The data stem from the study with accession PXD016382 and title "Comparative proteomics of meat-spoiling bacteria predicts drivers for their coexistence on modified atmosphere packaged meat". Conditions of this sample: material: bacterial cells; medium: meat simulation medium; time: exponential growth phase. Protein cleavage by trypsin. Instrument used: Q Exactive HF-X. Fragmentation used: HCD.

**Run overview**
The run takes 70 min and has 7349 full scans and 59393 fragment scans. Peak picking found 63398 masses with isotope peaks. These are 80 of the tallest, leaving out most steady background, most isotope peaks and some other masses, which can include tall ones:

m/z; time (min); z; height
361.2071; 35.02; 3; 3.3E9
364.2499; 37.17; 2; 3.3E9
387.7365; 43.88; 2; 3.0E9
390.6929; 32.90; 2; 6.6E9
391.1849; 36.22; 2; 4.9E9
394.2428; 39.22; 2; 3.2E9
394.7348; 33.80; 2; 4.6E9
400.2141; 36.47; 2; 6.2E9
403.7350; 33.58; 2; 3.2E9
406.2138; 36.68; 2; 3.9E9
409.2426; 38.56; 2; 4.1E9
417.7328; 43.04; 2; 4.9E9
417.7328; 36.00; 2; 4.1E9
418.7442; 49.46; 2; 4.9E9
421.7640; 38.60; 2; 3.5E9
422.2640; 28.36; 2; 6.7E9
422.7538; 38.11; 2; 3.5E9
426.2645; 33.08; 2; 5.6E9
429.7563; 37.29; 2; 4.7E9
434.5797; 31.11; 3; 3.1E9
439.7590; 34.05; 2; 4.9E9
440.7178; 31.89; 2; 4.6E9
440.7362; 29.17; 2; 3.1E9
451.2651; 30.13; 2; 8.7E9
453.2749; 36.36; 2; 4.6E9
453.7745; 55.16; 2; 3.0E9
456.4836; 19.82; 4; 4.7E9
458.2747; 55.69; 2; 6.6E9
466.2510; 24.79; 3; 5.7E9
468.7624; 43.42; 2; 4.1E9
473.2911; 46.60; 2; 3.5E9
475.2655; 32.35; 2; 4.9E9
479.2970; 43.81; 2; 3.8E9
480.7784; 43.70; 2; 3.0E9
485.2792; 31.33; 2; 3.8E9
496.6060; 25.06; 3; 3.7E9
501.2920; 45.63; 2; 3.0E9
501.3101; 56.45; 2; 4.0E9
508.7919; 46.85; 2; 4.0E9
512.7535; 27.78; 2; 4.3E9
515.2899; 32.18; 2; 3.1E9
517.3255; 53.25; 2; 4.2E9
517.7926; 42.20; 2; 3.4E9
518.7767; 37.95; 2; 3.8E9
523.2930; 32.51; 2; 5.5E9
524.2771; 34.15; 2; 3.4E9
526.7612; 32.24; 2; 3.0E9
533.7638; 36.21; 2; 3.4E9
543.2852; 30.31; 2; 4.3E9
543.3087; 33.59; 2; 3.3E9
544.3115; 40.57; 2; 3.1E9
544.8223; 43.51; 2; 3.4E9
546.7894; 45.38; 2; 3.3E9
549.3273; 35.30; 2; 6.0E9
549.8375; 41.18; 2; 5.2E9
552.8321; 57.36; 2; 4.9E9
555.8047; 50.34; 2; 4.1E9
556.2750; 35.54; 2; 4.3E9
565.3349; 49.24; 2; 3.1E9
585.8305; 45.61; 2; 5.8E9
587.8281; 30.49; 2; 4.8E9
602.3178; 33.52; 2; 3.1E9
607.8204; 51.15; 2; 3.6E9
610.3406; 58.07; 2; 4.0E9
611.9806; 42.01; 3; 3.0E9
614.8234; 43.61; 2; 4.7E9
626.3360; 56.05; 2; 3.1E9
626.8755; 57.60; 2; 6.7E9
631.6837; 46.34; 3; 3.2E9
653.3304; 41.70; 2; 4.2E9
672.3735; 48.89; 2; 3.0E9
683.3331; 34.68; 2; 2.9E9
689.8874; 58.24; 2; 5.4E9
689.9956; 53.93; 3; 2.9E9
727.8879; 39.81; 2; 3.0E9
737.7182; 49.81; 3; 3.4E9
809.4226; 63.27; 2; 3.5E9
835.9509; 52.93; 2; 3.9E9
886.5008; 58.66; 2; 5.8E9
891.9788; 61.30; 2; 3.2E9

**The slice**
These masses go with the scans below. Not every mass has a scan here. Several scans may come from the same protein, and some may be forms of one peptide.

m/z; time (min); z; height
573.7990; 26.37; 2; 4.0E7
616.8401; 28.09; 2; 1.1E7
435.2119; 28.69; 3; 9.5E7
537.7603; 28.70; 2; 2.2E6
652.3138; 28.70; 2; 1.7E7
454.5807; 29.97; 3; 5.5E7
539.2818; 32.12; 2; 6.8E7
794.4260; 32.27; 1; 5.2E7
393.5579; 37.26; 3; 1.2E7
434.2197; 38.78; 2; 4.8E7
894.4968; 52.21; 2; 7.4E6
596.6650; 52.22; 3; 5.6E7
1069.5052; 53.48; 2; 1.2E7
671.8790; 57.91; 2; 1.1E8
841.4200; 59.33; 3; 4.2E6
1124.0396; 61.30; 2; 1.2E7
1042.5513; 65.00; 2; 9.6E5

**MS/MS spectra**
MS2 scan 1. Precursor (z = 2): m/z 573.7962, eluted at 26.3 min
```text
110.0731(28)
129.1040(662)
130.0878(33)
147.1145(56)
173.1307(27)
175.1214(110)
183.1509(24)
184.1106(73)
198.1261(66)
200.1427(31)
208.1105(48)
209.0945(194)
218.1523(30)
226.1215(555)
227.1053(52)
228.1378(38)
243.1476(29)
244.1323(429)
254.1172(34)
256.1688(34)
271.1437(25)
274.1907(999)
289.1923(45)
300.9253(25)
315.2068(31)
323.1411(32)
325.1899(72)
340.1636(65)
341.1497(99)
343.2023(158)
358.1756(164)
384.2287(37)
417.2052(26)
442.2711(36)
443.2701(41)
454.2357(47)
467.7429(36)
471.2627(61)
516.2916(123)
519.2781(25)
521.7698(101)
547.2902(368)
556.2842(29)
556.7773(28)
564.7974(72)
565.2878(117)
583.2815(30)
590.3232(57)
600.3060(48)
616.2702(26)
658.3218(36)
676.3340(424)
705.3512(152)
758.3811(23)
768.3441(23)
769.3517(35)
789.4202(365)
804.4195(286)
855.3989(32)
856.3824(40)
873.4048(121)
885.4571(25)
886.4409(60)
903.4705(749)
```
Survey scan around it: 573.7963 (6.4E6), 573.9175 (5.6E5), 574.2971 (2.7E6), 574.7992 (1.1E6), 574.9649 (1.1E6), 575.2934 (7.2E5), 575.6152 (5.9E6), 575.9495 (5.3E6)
Proposed sequence: DKNLEGTDVR
Probability correct: 99%
Source protein: DNA topoisomerase 4 subunit B (parE, A0A9Q3XSV7)
Fragment annotation: 175.1214 y1; 274.1907 y2; 547.2902 y5; 676.3340 y6; 789.4202 y7; 903.4705 y8; 244.1323 b2; 358.1756 b3; 471.2627 b4; 600.3060 b5; 758.3811 b7; 873.4048 b8; 658.3218 y6-H2O; 885.4571 y8-H2O; 886.4409 y8-NH3; 226.1215 b2-H2O; 227.1053 b2-NH3; 340.1636 b3-H2O; 341.1497 b3-NH3; 454.2357 b4-NH3; 583.2815 b5-NH3; 855.3989 b8-H2O; 856.3824 b8-NH3; 443.2701 a4; 564.7974 precursor-H2O++; 565.2878 precursor-NH3++; 200.1427 int(NL-CO); 228.1378 int(NL); 243.1476 int(KN)

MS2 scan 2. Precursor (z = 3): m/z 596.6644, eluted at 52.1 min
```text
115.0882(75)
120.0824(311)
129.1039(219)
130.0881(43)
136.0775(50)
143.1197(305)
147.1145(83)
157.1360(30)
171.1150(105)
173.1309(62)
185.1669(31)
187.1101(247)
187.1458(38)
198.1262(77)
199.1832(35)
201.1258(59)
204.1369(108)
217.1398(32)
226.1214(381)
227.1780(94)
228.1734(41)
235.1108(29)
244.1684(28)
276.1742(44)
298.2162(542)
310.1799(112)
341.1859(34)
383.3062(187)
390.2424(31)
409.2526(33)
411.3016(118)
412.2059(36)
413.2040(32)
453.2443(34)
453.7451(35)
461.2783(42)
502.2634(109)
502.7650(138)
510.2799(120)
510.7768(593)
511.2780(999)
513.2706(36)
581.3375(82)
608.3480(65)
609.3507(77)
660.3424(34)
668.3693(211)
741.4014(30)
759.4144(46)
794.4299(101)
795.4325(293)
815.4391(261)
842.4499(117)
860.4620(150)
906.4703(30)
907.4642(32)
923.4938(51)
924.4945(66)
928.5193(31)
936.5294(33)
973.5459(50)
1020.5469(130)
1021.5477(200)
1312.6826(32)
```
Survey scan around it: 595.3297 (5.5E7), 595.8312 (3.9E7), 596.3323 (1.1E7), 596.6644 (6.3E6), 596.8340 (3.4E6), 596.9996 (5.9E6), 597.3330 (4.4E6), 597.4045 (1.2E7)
Proposed sequence: VTFKPDATIFSATVYK
Probability correct: 99%
Source protein: DNA topoisomerase 4 subunit B (parE, A0A9Q3XSV7)
Fragment annotation: 147.1145 y1; 310.1799 y2; 409.2526 y3; 581.3375 y5; 668.3693 y6; 815.4391 y7; 928.5193 y8; 1312.6826 y12; 794.4299 y14++; 201.1258 b2; 759.4144 b7; 860.4620 b8; 973.5459 b9; 129.1039 y1-H2O; 130.0881 y1-NH3; 741.4014 b7-H2O; 842.4499 b8-H2O; 173.1309 a2; 341.1859 int(KPD); 120.0824 imm F; 136.0775 imm Y

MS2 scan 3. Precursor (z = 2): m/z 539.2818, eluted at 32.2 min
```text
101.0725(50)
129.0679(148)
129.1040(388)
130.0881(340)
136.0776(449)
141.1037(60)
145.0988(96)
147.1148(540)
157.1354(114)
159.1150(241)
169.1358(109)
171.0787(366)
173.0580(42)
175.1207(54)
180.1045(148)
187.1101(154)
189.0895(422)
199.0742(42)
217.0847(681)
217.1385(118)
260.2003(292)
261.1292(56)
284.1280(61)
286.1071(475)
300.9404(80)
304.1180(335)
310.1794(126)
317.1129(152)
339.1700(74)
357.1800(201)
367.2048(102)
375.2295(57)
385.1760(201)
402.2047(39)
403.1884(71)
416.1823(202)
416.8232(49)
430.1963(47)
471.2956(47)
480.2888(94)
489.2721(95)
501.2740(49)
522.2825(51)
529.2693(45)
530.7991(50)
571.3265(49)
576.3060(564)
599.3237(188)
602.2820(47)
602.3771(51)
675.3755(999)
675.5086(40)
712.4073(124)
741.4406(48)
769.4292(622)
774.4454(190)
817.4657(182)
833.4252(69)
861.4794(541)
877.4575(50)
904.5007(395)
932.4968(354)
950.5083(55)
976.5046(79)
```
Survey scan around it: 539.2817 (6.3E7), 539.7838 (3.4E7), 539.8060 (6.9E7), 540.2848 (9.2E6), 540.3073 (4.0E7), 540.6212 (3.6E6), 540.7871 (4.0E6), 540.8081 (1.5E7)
Proposed sequence: TDSVVSNDIK
Probability correct: 99%
Source protein: DNA topoisomerase 4 subunit B (parE, A0A9Q3XSV7)
Fragment annotation: 147.1148 y1; 260.2003 y2; 375.2295 y3; 489.2721 y4; 576.3060 y5; 675.3755 y6; 774.4454 y7; 861.4794 y8; 976.5046 y9; 217.0847 b2; 304.1180 b3; 403.1884 b4; 129.1040 y1-H2O; 130.0881 y1-NH3; 199.0742 b2-H2O; 286.1071 b3-H2O; 385.1760 b4-H2O; 189.0895 a2; 159.1150 int(SV-CO); 187.1101 int(SV); 317.1129 int(SND); 416.1823 int(VSND); 430.1963 int(SNDI)
Probably co-isolated: AIREELGYK [z=2] - 310.1794 y2; 367.2048 y3; 480.2888 y4; 599.3237 b5; 712.4073 b6; 769.4292 b7; 932.4968 b8

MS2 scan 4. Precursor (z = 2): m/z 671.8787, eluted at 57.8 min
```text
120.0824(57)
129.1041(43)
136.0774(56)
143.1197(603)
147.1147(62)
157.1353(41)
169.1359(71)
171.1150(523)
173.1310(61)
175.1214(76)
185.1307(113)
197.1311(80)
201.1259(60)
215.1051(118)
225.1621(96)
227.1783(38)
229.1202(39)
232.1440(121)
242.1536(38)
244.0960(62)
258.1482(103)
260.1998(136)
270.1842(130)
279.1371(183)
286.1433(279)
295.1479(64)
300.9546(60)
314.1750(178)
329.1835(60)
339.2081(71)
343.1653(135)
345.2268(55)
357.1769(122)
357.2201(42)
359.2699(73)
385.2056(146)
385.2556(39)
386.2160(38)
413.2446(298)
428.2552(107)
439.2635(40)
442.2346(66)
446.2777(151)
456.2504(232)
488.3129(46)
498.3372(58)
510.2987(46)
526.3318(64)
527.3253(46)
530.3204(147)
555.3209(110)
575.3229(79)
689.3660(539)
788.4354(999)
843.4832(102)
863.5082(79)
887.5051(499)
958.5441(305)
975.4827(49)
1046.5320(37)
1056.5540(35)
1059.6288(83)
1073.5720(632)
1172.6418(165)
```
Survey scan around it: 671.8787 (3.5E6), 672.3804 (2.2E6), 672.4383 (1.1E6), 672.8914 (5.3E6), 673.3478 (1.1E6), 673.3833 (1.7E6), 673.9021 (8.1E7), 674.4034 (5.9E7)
Proposed sequence: GIVDAVVNETLGR
Probability correct: 99%
Source protein: DNA topoisomerase 4 subunit B (parE, A0A9Q3XSV7)
Fragment annotation: 175.1214 y1; 232.1440 y2; 345.2268 y3; 446.2777 y4; 575.3229 y5; 689.3660 y6; 788.4354 y7; 887.5051 y8; 958.5441 y9; 1073.5720 y10; 1172.6418 y11; 171.1150 b2; 270.1842 b3; 456.2504 b5; 555.3209 b6; 1056.5540 y10-NH3; 143.1197 a2; 428.2552 a5; 527.3253 a6; 215.1051 int(VD); 244.0960 int(NE); 286.1433 int(VDA); 343.1653 int(VNE); 442.2346 int(VVNE)

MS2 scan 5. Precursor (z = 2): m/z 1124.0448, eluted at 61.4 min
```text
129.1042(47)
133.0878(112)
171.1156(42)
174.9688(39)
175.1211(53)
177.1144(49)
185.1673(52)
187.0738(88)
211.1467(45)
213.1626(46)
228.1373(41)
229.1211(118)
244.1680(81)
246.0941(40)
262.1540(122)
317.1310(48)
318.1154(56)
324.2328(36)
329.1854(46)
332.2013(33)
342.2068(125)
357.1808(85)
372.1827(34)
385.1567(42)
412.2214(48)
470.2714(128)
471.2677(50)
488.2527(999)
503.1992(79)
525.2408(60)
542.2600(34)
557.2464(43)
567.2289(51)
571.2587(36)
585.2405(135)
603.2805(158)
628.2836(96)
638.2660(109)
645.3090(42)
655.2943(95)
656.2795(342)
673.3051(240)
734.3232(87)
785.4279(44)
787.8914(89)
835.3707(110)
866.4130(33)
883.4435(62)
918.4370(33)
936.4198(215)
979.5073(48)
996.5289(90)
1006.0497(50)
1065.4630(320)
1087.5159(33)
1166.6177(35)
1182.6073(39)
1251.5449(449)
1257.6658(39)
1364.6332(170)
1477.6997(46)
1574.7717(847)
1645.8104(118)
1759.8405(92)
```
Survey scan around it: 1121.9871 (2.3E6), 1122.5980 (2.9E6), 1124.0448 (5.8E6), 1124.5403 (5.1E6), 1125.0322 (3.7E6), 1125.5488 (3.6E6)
Proposed sequence: GLGEMNAPLLWETTMDPESR
Probability correct: 99%
Source protein: DNA topoisomerase 4 subunit B (parE, A0A9Q3XSV7)
Fragment annotation: 175.1211 y1; 262.1540 y2; 488.2527 y4; 603.2805 y5; 734.3232 y6; 835.3707 y7; 936.4198 y8; 1065.4630 y9; 1251.5449 y10; 1364.6332 y11; 1574.7717 y13; 787.8914 y13++; 1645.8104 y14; 1759.8405 y15; 171.1156 b2; 228.1373 b3; 357.1808 b4; 673.3051 b7; 883.4435 b9; 996.5289 b10; 1182.6073 b11; 585.2405 b6-NH3; 655.2943 b7-H2O; 656.2795 b7-NH3; 866.4130 b9-NH3; 979.5073 b10-NH3; 329.1854 a4; 645.3090 a7; 187.0738 int(GE); 211.1467 int(PL); 246.0941 int(MN); 317.1310 int(MNA); 318.1154 int(GEM); 324.2328 int(PLL)

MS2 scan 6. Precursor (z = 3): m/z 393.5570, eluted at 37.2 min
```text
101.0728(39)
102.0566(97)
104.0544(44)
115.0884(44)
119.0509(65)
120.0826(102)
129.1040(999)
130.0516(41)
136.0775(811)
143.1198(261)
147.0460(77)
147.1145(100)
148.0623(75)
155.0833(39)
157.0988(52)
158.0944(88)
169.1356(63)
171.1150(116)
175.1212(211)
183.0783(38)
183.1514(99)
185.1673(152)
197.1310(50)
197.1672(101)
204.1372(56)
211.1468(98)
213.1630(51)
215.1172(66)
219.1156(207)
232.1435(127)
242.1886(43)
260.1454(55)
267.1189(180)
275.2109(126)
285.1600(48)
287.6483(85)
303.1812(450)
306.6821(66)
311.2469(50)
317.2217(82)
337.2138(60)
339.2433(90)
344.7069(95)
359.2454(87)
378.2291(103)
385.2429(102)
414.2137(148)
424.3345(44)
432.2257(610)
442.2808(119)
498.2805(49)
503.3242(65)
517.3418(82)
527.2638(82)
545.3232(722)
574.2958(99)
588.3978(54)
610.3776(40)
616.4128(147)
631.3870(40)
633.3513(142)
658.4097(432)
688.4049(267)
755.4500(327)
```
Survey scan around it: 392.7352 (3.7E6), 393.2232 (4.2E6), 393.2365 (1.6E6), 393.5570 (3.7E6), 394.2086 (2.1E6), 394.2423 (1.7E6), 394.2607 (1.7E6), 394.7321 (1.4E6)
Proposed sequence: YMKPLIEAGR via the M+1 peak
Probability correct: 99%
Source protein: DNA topoisomerase 4 subunit B (parE, A0A9Q3XSV7)
Fragment annotation: 175.1212 y1; 232.1435 y2; 303.1812 y3; 432.2257 y4; 755.4500 y7; 378.2291 y7++; 442.2808 y8++; 633.3513 b5; 158.0944 y1-NH3; 215.1172 y2-NH3; 414.2137 y4-H2O; 267.1189 a2; 339.2433 int(KPL); 102.0566 imm E; 104.0544 imm M; 136.0775 imm Y

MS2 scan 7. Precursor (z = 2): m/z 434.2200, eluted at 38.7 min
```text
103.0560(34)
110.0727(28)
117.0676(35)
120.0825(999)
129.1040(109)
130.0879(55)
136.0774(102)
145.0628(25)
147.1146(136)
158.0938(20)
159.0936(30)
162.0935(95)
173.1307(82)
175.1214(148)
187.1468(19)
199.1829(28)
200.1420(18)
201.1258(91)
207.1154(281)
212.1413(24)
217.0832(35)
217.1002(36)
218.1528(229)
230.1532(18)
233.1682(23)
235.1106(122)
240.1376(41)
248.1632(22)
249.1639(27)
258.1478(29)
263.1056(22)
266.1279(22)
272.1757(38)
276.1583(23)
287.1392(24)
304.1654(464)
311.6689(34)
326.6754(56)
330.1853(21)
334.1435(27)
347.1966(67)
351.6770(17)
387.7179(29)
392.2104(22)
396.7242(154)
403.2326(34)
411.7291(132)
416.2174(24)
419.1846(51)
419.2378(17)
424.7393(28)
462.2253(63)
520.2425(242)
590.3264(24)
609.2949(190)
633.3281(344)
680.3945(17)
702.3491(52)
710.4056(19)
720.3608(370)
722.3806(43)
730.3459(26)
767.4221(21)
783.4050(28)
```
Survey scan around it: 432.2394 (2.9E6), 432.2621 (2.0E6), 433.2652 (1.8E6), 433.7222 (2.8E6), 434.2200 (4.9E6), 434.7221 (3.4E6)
Proposed sequence: FSLTDER
Probability correct: 98%
Source protein: DNA topoisomerase 4 subunit B (parE, A0A9Q3XSV7)
Fragment annotation: 175.1214 y1; 304.1654 y2; 520.2425 y4; 633.3281 y5; 720.3608 y6; 235.1106 b2; 158.0938 y1-NH3; 287.1392 y2-NH3; 702.3491 y6-H2O; 351.6770 y6-H2O++; 217.1002 b2-H2O; 330.1853 b3-H2O; 207.1154 a2; 173.1307 int(SL-CO); 201.1258 int(SL); 217.0832 int(TD); 120.0825 imm F
Probably co-isolated: GSIFDAEK [z=2] - 145.0628 b2; 147.1146 y1; 258.1478 b3; 276.1583 y2; 347.1966 y3; 462.2253 y4; 609.2949 y5; 722.3806 y6

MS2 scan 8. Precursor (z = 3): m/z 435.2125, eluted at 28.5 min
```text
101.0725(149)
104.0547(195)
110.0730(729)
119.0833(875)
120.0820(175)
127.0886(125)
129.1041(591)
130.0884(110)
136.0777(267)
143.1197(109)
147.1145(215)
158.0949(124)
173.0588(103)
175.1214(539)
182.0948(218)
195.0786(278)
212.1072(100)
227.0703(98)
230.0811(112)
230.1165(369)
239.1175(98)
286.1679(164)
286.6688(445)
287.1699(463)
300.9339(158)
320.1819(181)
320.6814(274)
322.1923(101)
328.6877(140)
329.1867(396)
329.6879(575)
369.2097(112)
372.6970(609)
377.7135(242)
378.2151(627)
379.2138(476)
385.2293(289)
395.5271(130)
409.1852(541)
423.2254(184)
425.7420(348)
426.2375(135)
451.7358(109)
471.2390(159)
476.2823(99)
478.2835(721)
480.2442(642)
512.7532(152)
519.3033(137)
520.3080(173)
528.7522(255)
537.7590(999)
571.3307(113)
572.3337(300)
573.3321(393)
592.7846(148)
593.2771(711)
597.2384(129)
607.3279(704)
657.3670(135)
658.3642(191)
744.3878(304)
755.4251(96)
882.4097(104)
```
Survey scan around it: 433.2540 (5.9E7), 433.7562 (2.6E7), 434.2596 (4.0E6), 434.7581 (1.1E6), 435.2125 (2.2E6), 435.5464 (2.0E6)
Proposed sequence: TQDGGTHEVGFR
Probability correct: 99%
Source protein: DNA topoisomerase 4 subunit B (parE, A0A9Q3XSV7)
Fragment annotation: 175.1214 y1; 322.1923 y2; 379.2138 y3; 478.2835 y4; 607.3279 y5; 744.3878 y6; 372.6970 y6++; 423.2254 y7++; 451.7358 y8++; 480.2442 y9++; 537.7590 y10++; 230.1165 b2; 158.0949 y1-NH3; 471.2390 y9-H2O++; 528.7522 y10-H2O++; 592.7846 y11-H2O++; 593.2771 y11-NH3++; 212.1072 b2-H2O; 173.0588 int(DG); 230.0811 int(DGG); 239.1175 int(TH); 101.0725 imm Q; 110.0730 imm H; 120.0820 imm F

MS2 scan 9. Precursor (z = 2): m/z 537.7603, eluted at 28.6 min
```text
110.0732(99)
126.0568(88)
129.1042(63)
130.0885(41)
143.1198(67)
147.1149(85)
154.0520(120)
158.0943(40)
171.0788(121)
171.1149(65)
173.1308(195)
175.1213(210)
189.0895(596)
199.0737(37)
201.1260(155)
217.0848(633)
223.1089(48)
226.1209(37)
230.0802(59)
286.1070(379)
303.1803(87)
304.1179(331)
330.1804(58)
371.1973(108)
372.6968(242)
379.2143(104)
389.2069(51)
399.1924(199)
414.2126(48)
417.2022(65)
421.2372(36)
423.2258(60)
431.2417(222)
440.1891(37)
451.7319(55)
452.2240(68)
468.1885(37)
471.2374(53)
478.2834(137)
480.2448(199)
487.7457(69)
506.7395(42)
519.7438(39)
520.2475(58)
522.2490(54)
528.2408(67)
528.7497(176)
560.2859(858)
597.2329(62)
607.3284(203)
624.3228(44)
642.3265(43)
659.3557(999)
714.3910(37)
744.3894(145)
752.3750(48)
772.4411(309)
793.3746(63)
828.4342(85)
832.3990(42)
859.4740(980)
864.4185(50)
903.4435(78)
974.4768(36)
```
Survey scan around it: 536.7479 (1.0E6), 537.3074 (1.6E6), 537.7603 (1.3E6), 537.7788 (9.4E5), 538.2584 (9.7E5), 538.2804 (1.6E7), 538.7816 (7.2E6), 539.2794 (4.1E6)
Against scan 8, this peptide measures about 229.11 Da lighter. The two peak together, so the shorter may have broken off the longer in the ion source. Recurring here: scan 8's y3, y4, y5, y6, y6++, y7++, y8++ and y9++.
Proposed sequence: DGGTHEVGFR
Probability correct: 99%
Source protein: DNA topoisomerase 4 subunit B (parE, A0A9Q3XSV7)
Fragment annotation: 175.1213 y1; 379.2143 y3; 478.2834 y4; 607.3284 y5; 744.3894 y6; 372.6968 y6++; 423.2258 y7++; 451.7319 y8++; 480.2448 y9++; 230.0802 b3; 468.1885 b5; 597.2329 b6; 158.0943 y1-NH3; 414.2126 y7-H2O++; 471.2374 y9-H2O++; 528.7497 precursor-H2O++; 110.0732 imm H

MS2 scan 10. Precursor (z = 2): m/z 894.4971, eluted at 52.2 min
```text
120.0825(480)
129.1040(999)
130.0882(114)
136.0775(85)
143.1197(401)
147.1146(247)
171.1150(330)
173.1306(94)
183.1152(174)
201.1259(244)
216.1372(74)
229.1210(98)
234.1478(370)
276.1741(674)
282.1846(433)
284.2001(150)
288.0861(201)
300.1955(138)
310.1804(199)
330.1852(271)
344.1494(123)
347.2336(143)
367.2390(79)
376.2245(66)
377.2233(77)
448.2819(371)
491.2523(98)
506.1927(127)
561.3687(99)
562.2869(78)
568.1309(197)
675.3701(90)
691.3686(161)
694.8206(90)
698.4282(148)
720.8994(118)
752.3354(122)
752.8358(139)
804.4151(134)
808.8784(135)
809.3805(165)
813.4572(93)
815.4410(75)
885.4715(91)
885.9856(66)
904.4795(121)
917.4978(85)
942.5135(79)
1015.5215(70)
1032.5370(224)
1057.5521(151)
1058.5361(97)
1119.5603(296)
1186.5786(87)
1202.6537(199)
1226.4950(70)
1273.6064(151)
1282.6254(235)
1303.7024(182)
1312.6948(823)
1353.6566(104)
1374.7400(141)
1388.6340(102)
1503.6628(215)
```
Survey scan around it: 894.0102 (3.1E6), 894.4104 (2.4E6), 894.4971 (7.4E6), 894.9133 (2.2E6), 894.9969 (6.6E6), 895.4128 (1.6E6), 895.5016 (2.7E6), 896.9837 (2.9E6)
The same neutral mass as scan 2, in a different charge state and at about the same time. Recurring here: that scan's b2, y1, y2, y7 and y12.
Proposed sequence: VTFKPDATIFSATVYK
Probability correct: 90%
Source protein: DNA topoisomerase 4 subunit B (parE, A0A9Q3XSV7)
Fragment annotation: 147.1146 y1; 310.1804 y2; 815.4410 y7; 1312.6948 y12; 720.8994 y13++; 201.1259 b2; 129.1040 y1-H2O; 130.0882 y1-NH3; 183.1152 b2-H2O; 330.1852 b3-H2O; 173.1306 a2; 885.9856 precursor-NH3++; 377.2233 int(TFK); 120.0825 imm F; 136.0775 imm Y

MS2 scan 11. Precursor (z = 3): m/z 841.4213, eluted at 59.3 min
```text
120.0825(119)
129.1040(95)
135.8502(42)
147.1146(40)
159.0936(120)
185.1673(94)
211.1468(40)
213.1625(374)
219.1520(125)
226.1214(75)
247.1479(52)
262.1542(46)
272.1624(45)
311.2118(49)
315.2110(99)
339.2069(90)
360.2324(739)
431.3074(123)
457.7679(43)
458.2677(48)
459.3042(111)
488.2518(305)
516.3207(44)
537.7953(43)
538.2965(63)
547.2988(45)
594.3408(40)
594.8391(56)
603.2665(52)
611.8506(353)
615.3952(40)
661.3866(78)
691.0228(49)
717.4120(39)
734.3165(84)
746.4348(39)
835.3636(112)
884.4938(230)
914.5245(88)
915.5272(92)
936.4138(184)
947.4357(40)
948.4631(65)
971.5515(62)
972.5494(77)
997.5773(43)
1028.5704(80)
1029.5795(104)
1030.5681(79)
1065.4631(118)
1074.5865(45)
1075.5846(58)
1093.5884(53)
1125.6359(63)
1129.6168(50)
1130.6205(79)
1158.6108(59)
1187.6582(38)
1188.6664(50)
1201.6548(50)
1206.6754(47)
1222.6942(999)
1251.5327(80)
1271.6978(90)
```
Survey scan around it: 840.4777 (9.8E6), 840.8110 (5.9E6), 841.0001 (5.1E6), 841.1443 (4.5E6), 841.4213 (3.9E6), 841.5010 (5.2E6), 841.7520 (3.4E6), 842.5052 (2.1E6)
Relative to scan 5, the neutral mass is about 275.17 Da heavier. Shared peaks include scan 5's y2, y4, y5, y6, y7, y8, y9 and y10. Moved by the same mass: scan 5's b7 to 948.4631 (b9 here), b9 to 1158.6108 (b11 here), b10 to 1271.6978 (b12 here).
Proposed sequence: FKGLGEMNAPLLWETTMDPESR
Probability correct: 90%
Source protein: DNA topoisomerase 4 subunit B (parE, A0A9Q3XSV7)
Fragment annotation: 262.1542 y2; 488.2518 y4; 603.2665 y5; 734.3165 y6; 835.3636 y7; 936.4138 y8; 1065.4631 y9; 1251.5327 y10; 948.4631 b9; 1158.6108 b11; 1271.6978 b12; 120.0825 imm F; 159.0936 imm W

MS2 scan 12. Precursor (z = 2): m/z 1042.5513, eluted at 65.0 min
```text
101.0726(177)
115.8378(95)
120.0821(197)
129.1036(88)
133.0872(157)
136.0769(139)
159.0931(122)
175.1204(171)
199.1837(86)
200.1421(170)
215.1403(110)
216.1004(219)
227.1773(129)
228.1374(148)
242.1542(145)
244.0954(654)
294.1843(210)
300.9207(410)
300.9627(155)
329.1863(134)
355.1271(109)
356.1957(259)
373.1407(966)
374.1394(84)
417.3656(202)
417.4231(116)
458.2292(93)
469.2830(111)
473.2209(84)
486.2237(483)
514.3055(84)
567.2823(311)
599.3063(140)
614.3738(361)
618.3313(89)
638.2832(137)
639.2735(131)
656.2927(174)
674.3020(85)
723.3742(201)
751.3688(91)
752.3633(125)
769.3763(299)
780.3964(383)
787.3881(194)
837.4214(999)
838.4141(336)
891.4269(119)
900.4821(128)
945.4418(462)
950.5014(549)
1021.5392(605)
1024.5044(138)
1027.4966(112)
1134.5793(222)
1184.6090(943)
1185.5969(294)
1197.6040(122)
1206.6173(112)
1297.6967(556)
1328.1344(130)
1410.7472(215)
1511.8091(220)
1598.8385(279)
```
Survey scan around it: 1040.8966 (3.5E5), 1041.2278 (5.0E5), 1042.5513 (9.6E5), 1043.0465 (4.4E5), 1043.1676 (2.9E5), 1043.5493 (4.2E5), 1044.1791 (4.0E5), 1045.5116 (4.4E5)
Proposed sequence: NEEISTLIYAIGGGVGTDFK
Probability correct: 90%
Source protein: DNA topoisomerase 4 subunit B (parE, A0A9Q3XSV7)
Fragment annotation: 294.1843 y2; 567.2823 y5; 723.3742 y7; 780.3964 y8; 837.4214 y9; 950.5014 y10; 1021.5392 y11; 1184.6090 y12; 1297.6967 y13; 1511.8091 y15; 1598.8385 y16; 244.0954 b2; 373.1407 b3; 486.2237 b4; 674.3020 b6; 787.3881 b7; 900.4821 b8; 1134.5793 b10; 129.1036 y1-H2O; 355.1271 b3-H2O; 656.2927 b6-H2O; 769.3763 b7-H2O; 216.1004 a2; 458.2292 a4; 199.1837 int(LI-CO); 215.1403 int(TL); 227.1773 int(LI); 228.1374 int(IGG); 242.1542 int(AIG); 120.0821 imm F; 136.0769 imm Y

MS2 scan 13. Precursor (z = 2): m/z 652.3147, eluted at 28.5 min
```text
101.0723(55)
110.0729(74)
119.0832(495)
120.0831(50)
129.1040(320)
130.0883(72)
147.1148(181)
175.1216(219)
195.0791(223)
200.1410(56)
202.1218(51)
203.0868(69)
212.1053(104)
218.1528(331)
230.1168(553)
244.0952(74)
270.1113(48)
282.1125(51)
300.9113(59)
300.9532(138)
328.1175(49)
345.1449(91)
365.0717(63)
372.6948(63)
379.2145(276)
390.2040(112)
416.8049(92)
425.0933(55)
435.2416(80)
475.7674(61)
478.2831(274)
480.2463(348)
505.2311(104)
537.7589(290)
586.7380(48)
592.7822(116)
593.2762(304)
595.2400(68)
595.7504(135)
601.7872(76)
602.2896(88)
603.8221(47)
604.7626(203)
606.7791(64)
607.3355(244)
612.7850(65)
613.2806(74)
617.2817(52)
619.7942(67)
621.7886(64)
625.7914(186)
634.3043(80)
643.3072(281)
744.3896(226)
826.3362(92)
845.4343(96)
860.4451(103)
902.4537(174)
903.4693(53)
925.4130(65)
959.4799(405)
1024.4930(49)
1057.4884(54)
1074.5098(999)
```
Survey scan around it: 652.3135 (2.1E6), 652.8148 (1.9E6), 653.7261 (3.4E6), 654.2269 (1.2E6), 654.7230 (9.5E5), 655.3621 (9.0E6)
The same neutral mass as scan 8, in a different charge state and at about the same time. Recurring here: that scan's y1, y3, y4, y5, y6, y6++, y9++ and y10++.
Proposed sequence: TQDGGTHEVGFR
Probability correct: 99%
Source protein: DNA topoisomerase 4 subunit B (parE, A0A9Q3XSV7)
Fragment annotation: 175.1216 y1; 379.2145 y3; 478.2831 y4; 607.3355 y5; 744.3896 y6; 372.6948 y6++; 845.4343 y7; 902.4537 y8; 959.4799 y9; 480.2463 y9++; 1074.5098 y10; 537.7589 y10++; 601.7872 y11++; 230.1168 b2; 345.1449 b3; 826.3362 b8; 925.4130 b9; 1057.4884 y10-NH3; 592.7822 y11-H2O++; 593.2762 y11-NH3++; 212.1053 b2-H2O; 328.1175 b3-NH3; 202.1218 a2; 643.3072 precursor-H2O++; 244.0952 int(QD); 101.0723 imm Q; 110.0729 imm H; 120.0831 imm F; 602.2896 y11++ isotope

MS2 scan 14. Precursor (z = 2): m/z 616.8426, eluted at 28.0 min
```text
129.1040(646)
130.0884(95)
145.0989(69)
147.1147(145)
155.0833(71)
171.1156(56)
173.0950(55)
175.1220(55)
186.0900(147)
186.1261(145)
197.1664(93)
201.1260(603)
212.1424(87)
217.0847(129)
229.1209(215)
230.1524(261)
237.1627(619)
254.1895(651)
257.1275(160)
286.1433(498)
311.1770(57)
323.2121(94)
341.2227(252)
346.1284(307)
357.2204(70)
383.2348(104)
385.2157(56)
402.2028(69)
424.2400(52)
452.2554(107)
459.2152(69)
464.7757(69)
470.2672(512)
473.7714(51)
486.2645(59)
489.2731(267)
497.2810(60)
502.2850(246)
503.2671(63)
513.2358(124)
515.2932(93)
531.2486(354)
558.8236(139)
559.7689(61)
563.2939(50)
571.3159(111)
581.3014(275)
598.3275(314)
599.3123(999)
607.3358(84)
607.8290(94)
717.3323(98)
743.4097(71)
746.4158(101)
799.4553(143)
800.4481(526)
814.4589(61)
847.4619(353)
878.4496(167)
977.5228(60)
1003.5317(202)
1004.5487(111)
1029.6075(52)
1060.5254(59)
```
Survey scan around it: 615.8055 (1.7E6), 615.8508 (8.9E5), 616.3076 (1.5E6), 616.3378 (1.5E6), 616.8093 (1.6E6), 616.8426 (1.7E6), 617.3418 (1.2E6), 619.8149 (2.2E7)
Proposed sequence: DLGVTKEPSGTK via the M+1 peak
Probability correct: 99%
Source protein: DNA topoisomerase 4 subunit B (parE, A0A9Q3XSV7)
Fragment annotation: 147.1147 y1; 489.2731 y5; 746.4158 y7; 847.4619 y8; 424.2400 y8++; 473.7714 y9++; 502.2850 y10++; 558.8236 y11++; 229.1209 b2; 286.1433 b3; 385.2157 b4; 486.2645 b5; 743.4097 b7; 129.1040 y1-H2O; 130.0884 y1-NH3; 230.1524 y2-H2O; 201.1260 a2; 357.2204 a4; 607.3358 precursor-H2O++; 607.8290 precursor-NH3++

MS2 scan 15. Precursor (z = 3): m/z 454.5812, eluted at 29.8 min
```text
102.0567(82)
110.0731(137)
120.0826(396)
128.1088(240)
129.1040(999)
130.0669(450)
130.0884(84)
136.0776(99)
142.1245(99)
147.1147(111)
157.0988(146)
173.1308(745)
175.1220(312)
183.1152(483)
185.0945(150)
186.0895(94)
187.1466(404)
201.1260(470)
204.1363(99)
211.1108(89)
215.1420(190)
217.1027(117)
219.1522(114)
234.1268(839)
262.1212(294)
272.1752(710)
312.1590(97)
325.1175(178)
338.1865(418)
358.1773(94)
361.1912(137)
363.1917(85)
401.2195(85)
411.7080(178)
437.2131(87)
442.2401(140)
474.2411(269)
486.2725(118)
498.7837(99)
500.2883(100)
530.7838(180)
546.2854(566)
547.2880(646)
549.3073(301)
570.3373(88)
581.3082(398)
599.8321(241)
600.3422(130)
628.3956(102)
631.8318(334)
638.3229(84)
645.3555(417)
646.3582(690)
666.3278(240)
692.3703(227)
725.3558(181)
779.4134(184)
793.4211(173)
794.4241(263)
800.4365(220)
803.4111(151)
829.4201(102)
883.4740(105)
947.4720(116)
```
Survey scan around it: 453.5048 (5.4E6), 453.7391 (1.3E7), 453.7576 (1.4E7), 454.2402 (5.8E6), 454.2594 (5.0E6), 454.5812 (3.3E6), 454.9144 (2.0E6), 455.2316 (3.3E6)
Proposed sequence: VTTLM[Oxidation]GDKVEPR
Probability correct: 99%
Source protein: DNA topoisomerase 4 subunit B (parE, A0A9Q3XSV7)
Fragment annotation: 175.1220 y1; 272.1752 y2; 401.2195 y3; 500.2883 y4; 800.4365 y7; 947.4720 y8; 474.2411 y8++; 530.7838 y9++; 581.3082 y10++; 631.8318 y11++; 201.1260 b2; 883.4740 y8-CH4SO; 442.2401 y8-CH4SO++; 498.7837 y9-CH4SO++; 549.3073 y10-CH4SO++; 599.8321 y11-CH4SO++; 183.1152 b2-H2O; 173.1308 a2; 102.0567 imm E

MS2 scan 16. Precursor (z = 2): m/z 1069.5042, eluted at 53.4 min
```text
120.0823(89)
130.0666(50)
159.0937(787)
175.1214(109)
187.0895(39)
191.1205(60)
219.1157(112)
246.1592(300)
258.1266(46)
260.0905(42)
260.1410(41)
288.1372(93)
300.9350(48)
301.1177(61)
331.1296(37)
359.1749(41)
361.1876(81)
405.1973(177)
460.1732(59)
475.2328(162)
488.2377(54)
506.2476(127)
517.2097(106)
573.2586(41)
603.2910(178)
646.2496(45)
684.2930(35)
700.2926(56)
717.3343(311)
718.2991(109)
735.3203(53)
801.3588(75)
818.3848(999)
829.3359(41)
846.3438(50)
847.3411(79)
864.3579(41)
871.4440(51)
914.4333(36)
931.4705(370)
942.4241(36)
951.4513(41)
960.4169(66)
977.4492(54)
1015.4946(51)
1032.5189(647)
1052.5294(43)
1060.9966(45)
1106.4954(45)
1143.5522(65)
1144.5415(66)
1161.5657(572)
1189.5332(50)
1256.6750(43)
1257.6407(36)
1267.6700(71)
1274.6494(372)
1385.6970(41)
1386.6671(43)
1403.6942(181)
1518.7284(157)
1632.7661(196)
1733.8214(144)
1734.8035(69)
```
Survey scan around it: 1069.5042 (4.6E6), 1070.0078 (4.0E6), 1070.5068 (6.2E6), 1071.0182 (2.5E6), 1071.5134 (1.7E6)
Proposed sequence: FAWTNDELETITNQNDAR
Probability correct: 99%
Source protein: DNA topoisomerase 4 subunit B (parE, A0A9Q3XSV7)
Fragment annotation: 175.1214 y1; 246.1592 y2; 361.1876 y3; 475.2328 y4; 603.2910 y5; 717.3343 y6; 818.3848 y7; 931.4705 y8; 1032.5189 y9; 1161.5657 y10; 1274.6494 y11; 1403.6942 y12; 1518.7284 y13; 1632.7661 y14; 1733.8214 y15; 219.1157 b2; 405.1973 b3; 506.2476 b4; 735.3203 b6; 864.3579 b7; 977.4492 b8; 1106.4954 b9; 801.3588 y7-NH3; 1015.4946 y9-NH3; 1143.5522 y10-H2O; 1144.5415 y10-NH3; 1386.6671 y12-NH3; 951.4513 y16-H2O++; 488.2377 b4-H2O; 718.2991 b6-NH3; 847.3411 b7-NH3; 960.4169 b8-NH3; 1189.5332 b10-H2O; 191.1205 a2; 1060.9966 precursor-NH3++; 258.1266 int(AW); 260.1410 int(WT-CO); 288.1372 int(WT); 301.1177 int(NDA); 331.1296 int(TND); 359.1749 int(AWT); 460.1732 int(TNDE); 517.2097 int(WTND); 120.0823 imm F; 159.0937 imm W

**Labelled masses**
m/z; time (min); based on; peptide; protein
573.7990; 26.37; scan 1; DKNLEGTDVR; parE
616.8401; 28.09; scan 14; DLGVTKEPSGTK via the M+1 peak; parE
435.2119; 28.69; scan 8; TQDGGTHEVGFR; parE
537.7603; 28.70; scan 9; DGGTHEVGFR; parE
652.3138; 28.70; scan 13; TQDGGTHEVGFR; parE
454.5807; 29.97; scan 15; VTTLM[Oxidation]GDKVEPR; parE
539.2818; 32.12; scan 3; TDSVVSNDIK; parE
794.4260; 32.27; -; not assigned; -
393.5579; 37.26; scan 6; YMKPLIEAGR via the M+1 peak; parE
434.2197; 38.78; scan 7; FSLTDER; parE
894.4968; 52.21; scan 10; VTFKPDATIFSATVYK; parE
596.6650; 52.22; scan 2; VTFKPDATIFSATVYK; parE
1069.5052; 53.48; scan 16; FAWTNDELETITNQNDAR; parE
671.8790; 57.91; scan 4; GIVDAVVNETLGR; parE
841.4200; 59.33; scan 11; FKGLGEMNAPLLWETTMDPESR; parE
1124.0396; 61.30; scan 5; GLGEMNAPLLWETTMDPESR; parE
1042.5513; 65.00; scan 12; NEEISTLIYAIGGGVGTDFK; parE

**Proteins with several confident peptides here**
- Scans 1, 2, 3, 4, 5, 6, 7, 8, 9, 10, 11, 12, 13, 14, 15 and 16: 14 peptides of DNA topoisomerase 4 subunit B (parE, A0A9Q3XSV7). These scans cover residues 157-184, 204-210, 277-288, 309-318, 351-363, 470-489, 522-531, 553-570, 576-597, 614-625 and 667-676 of its 690 residues.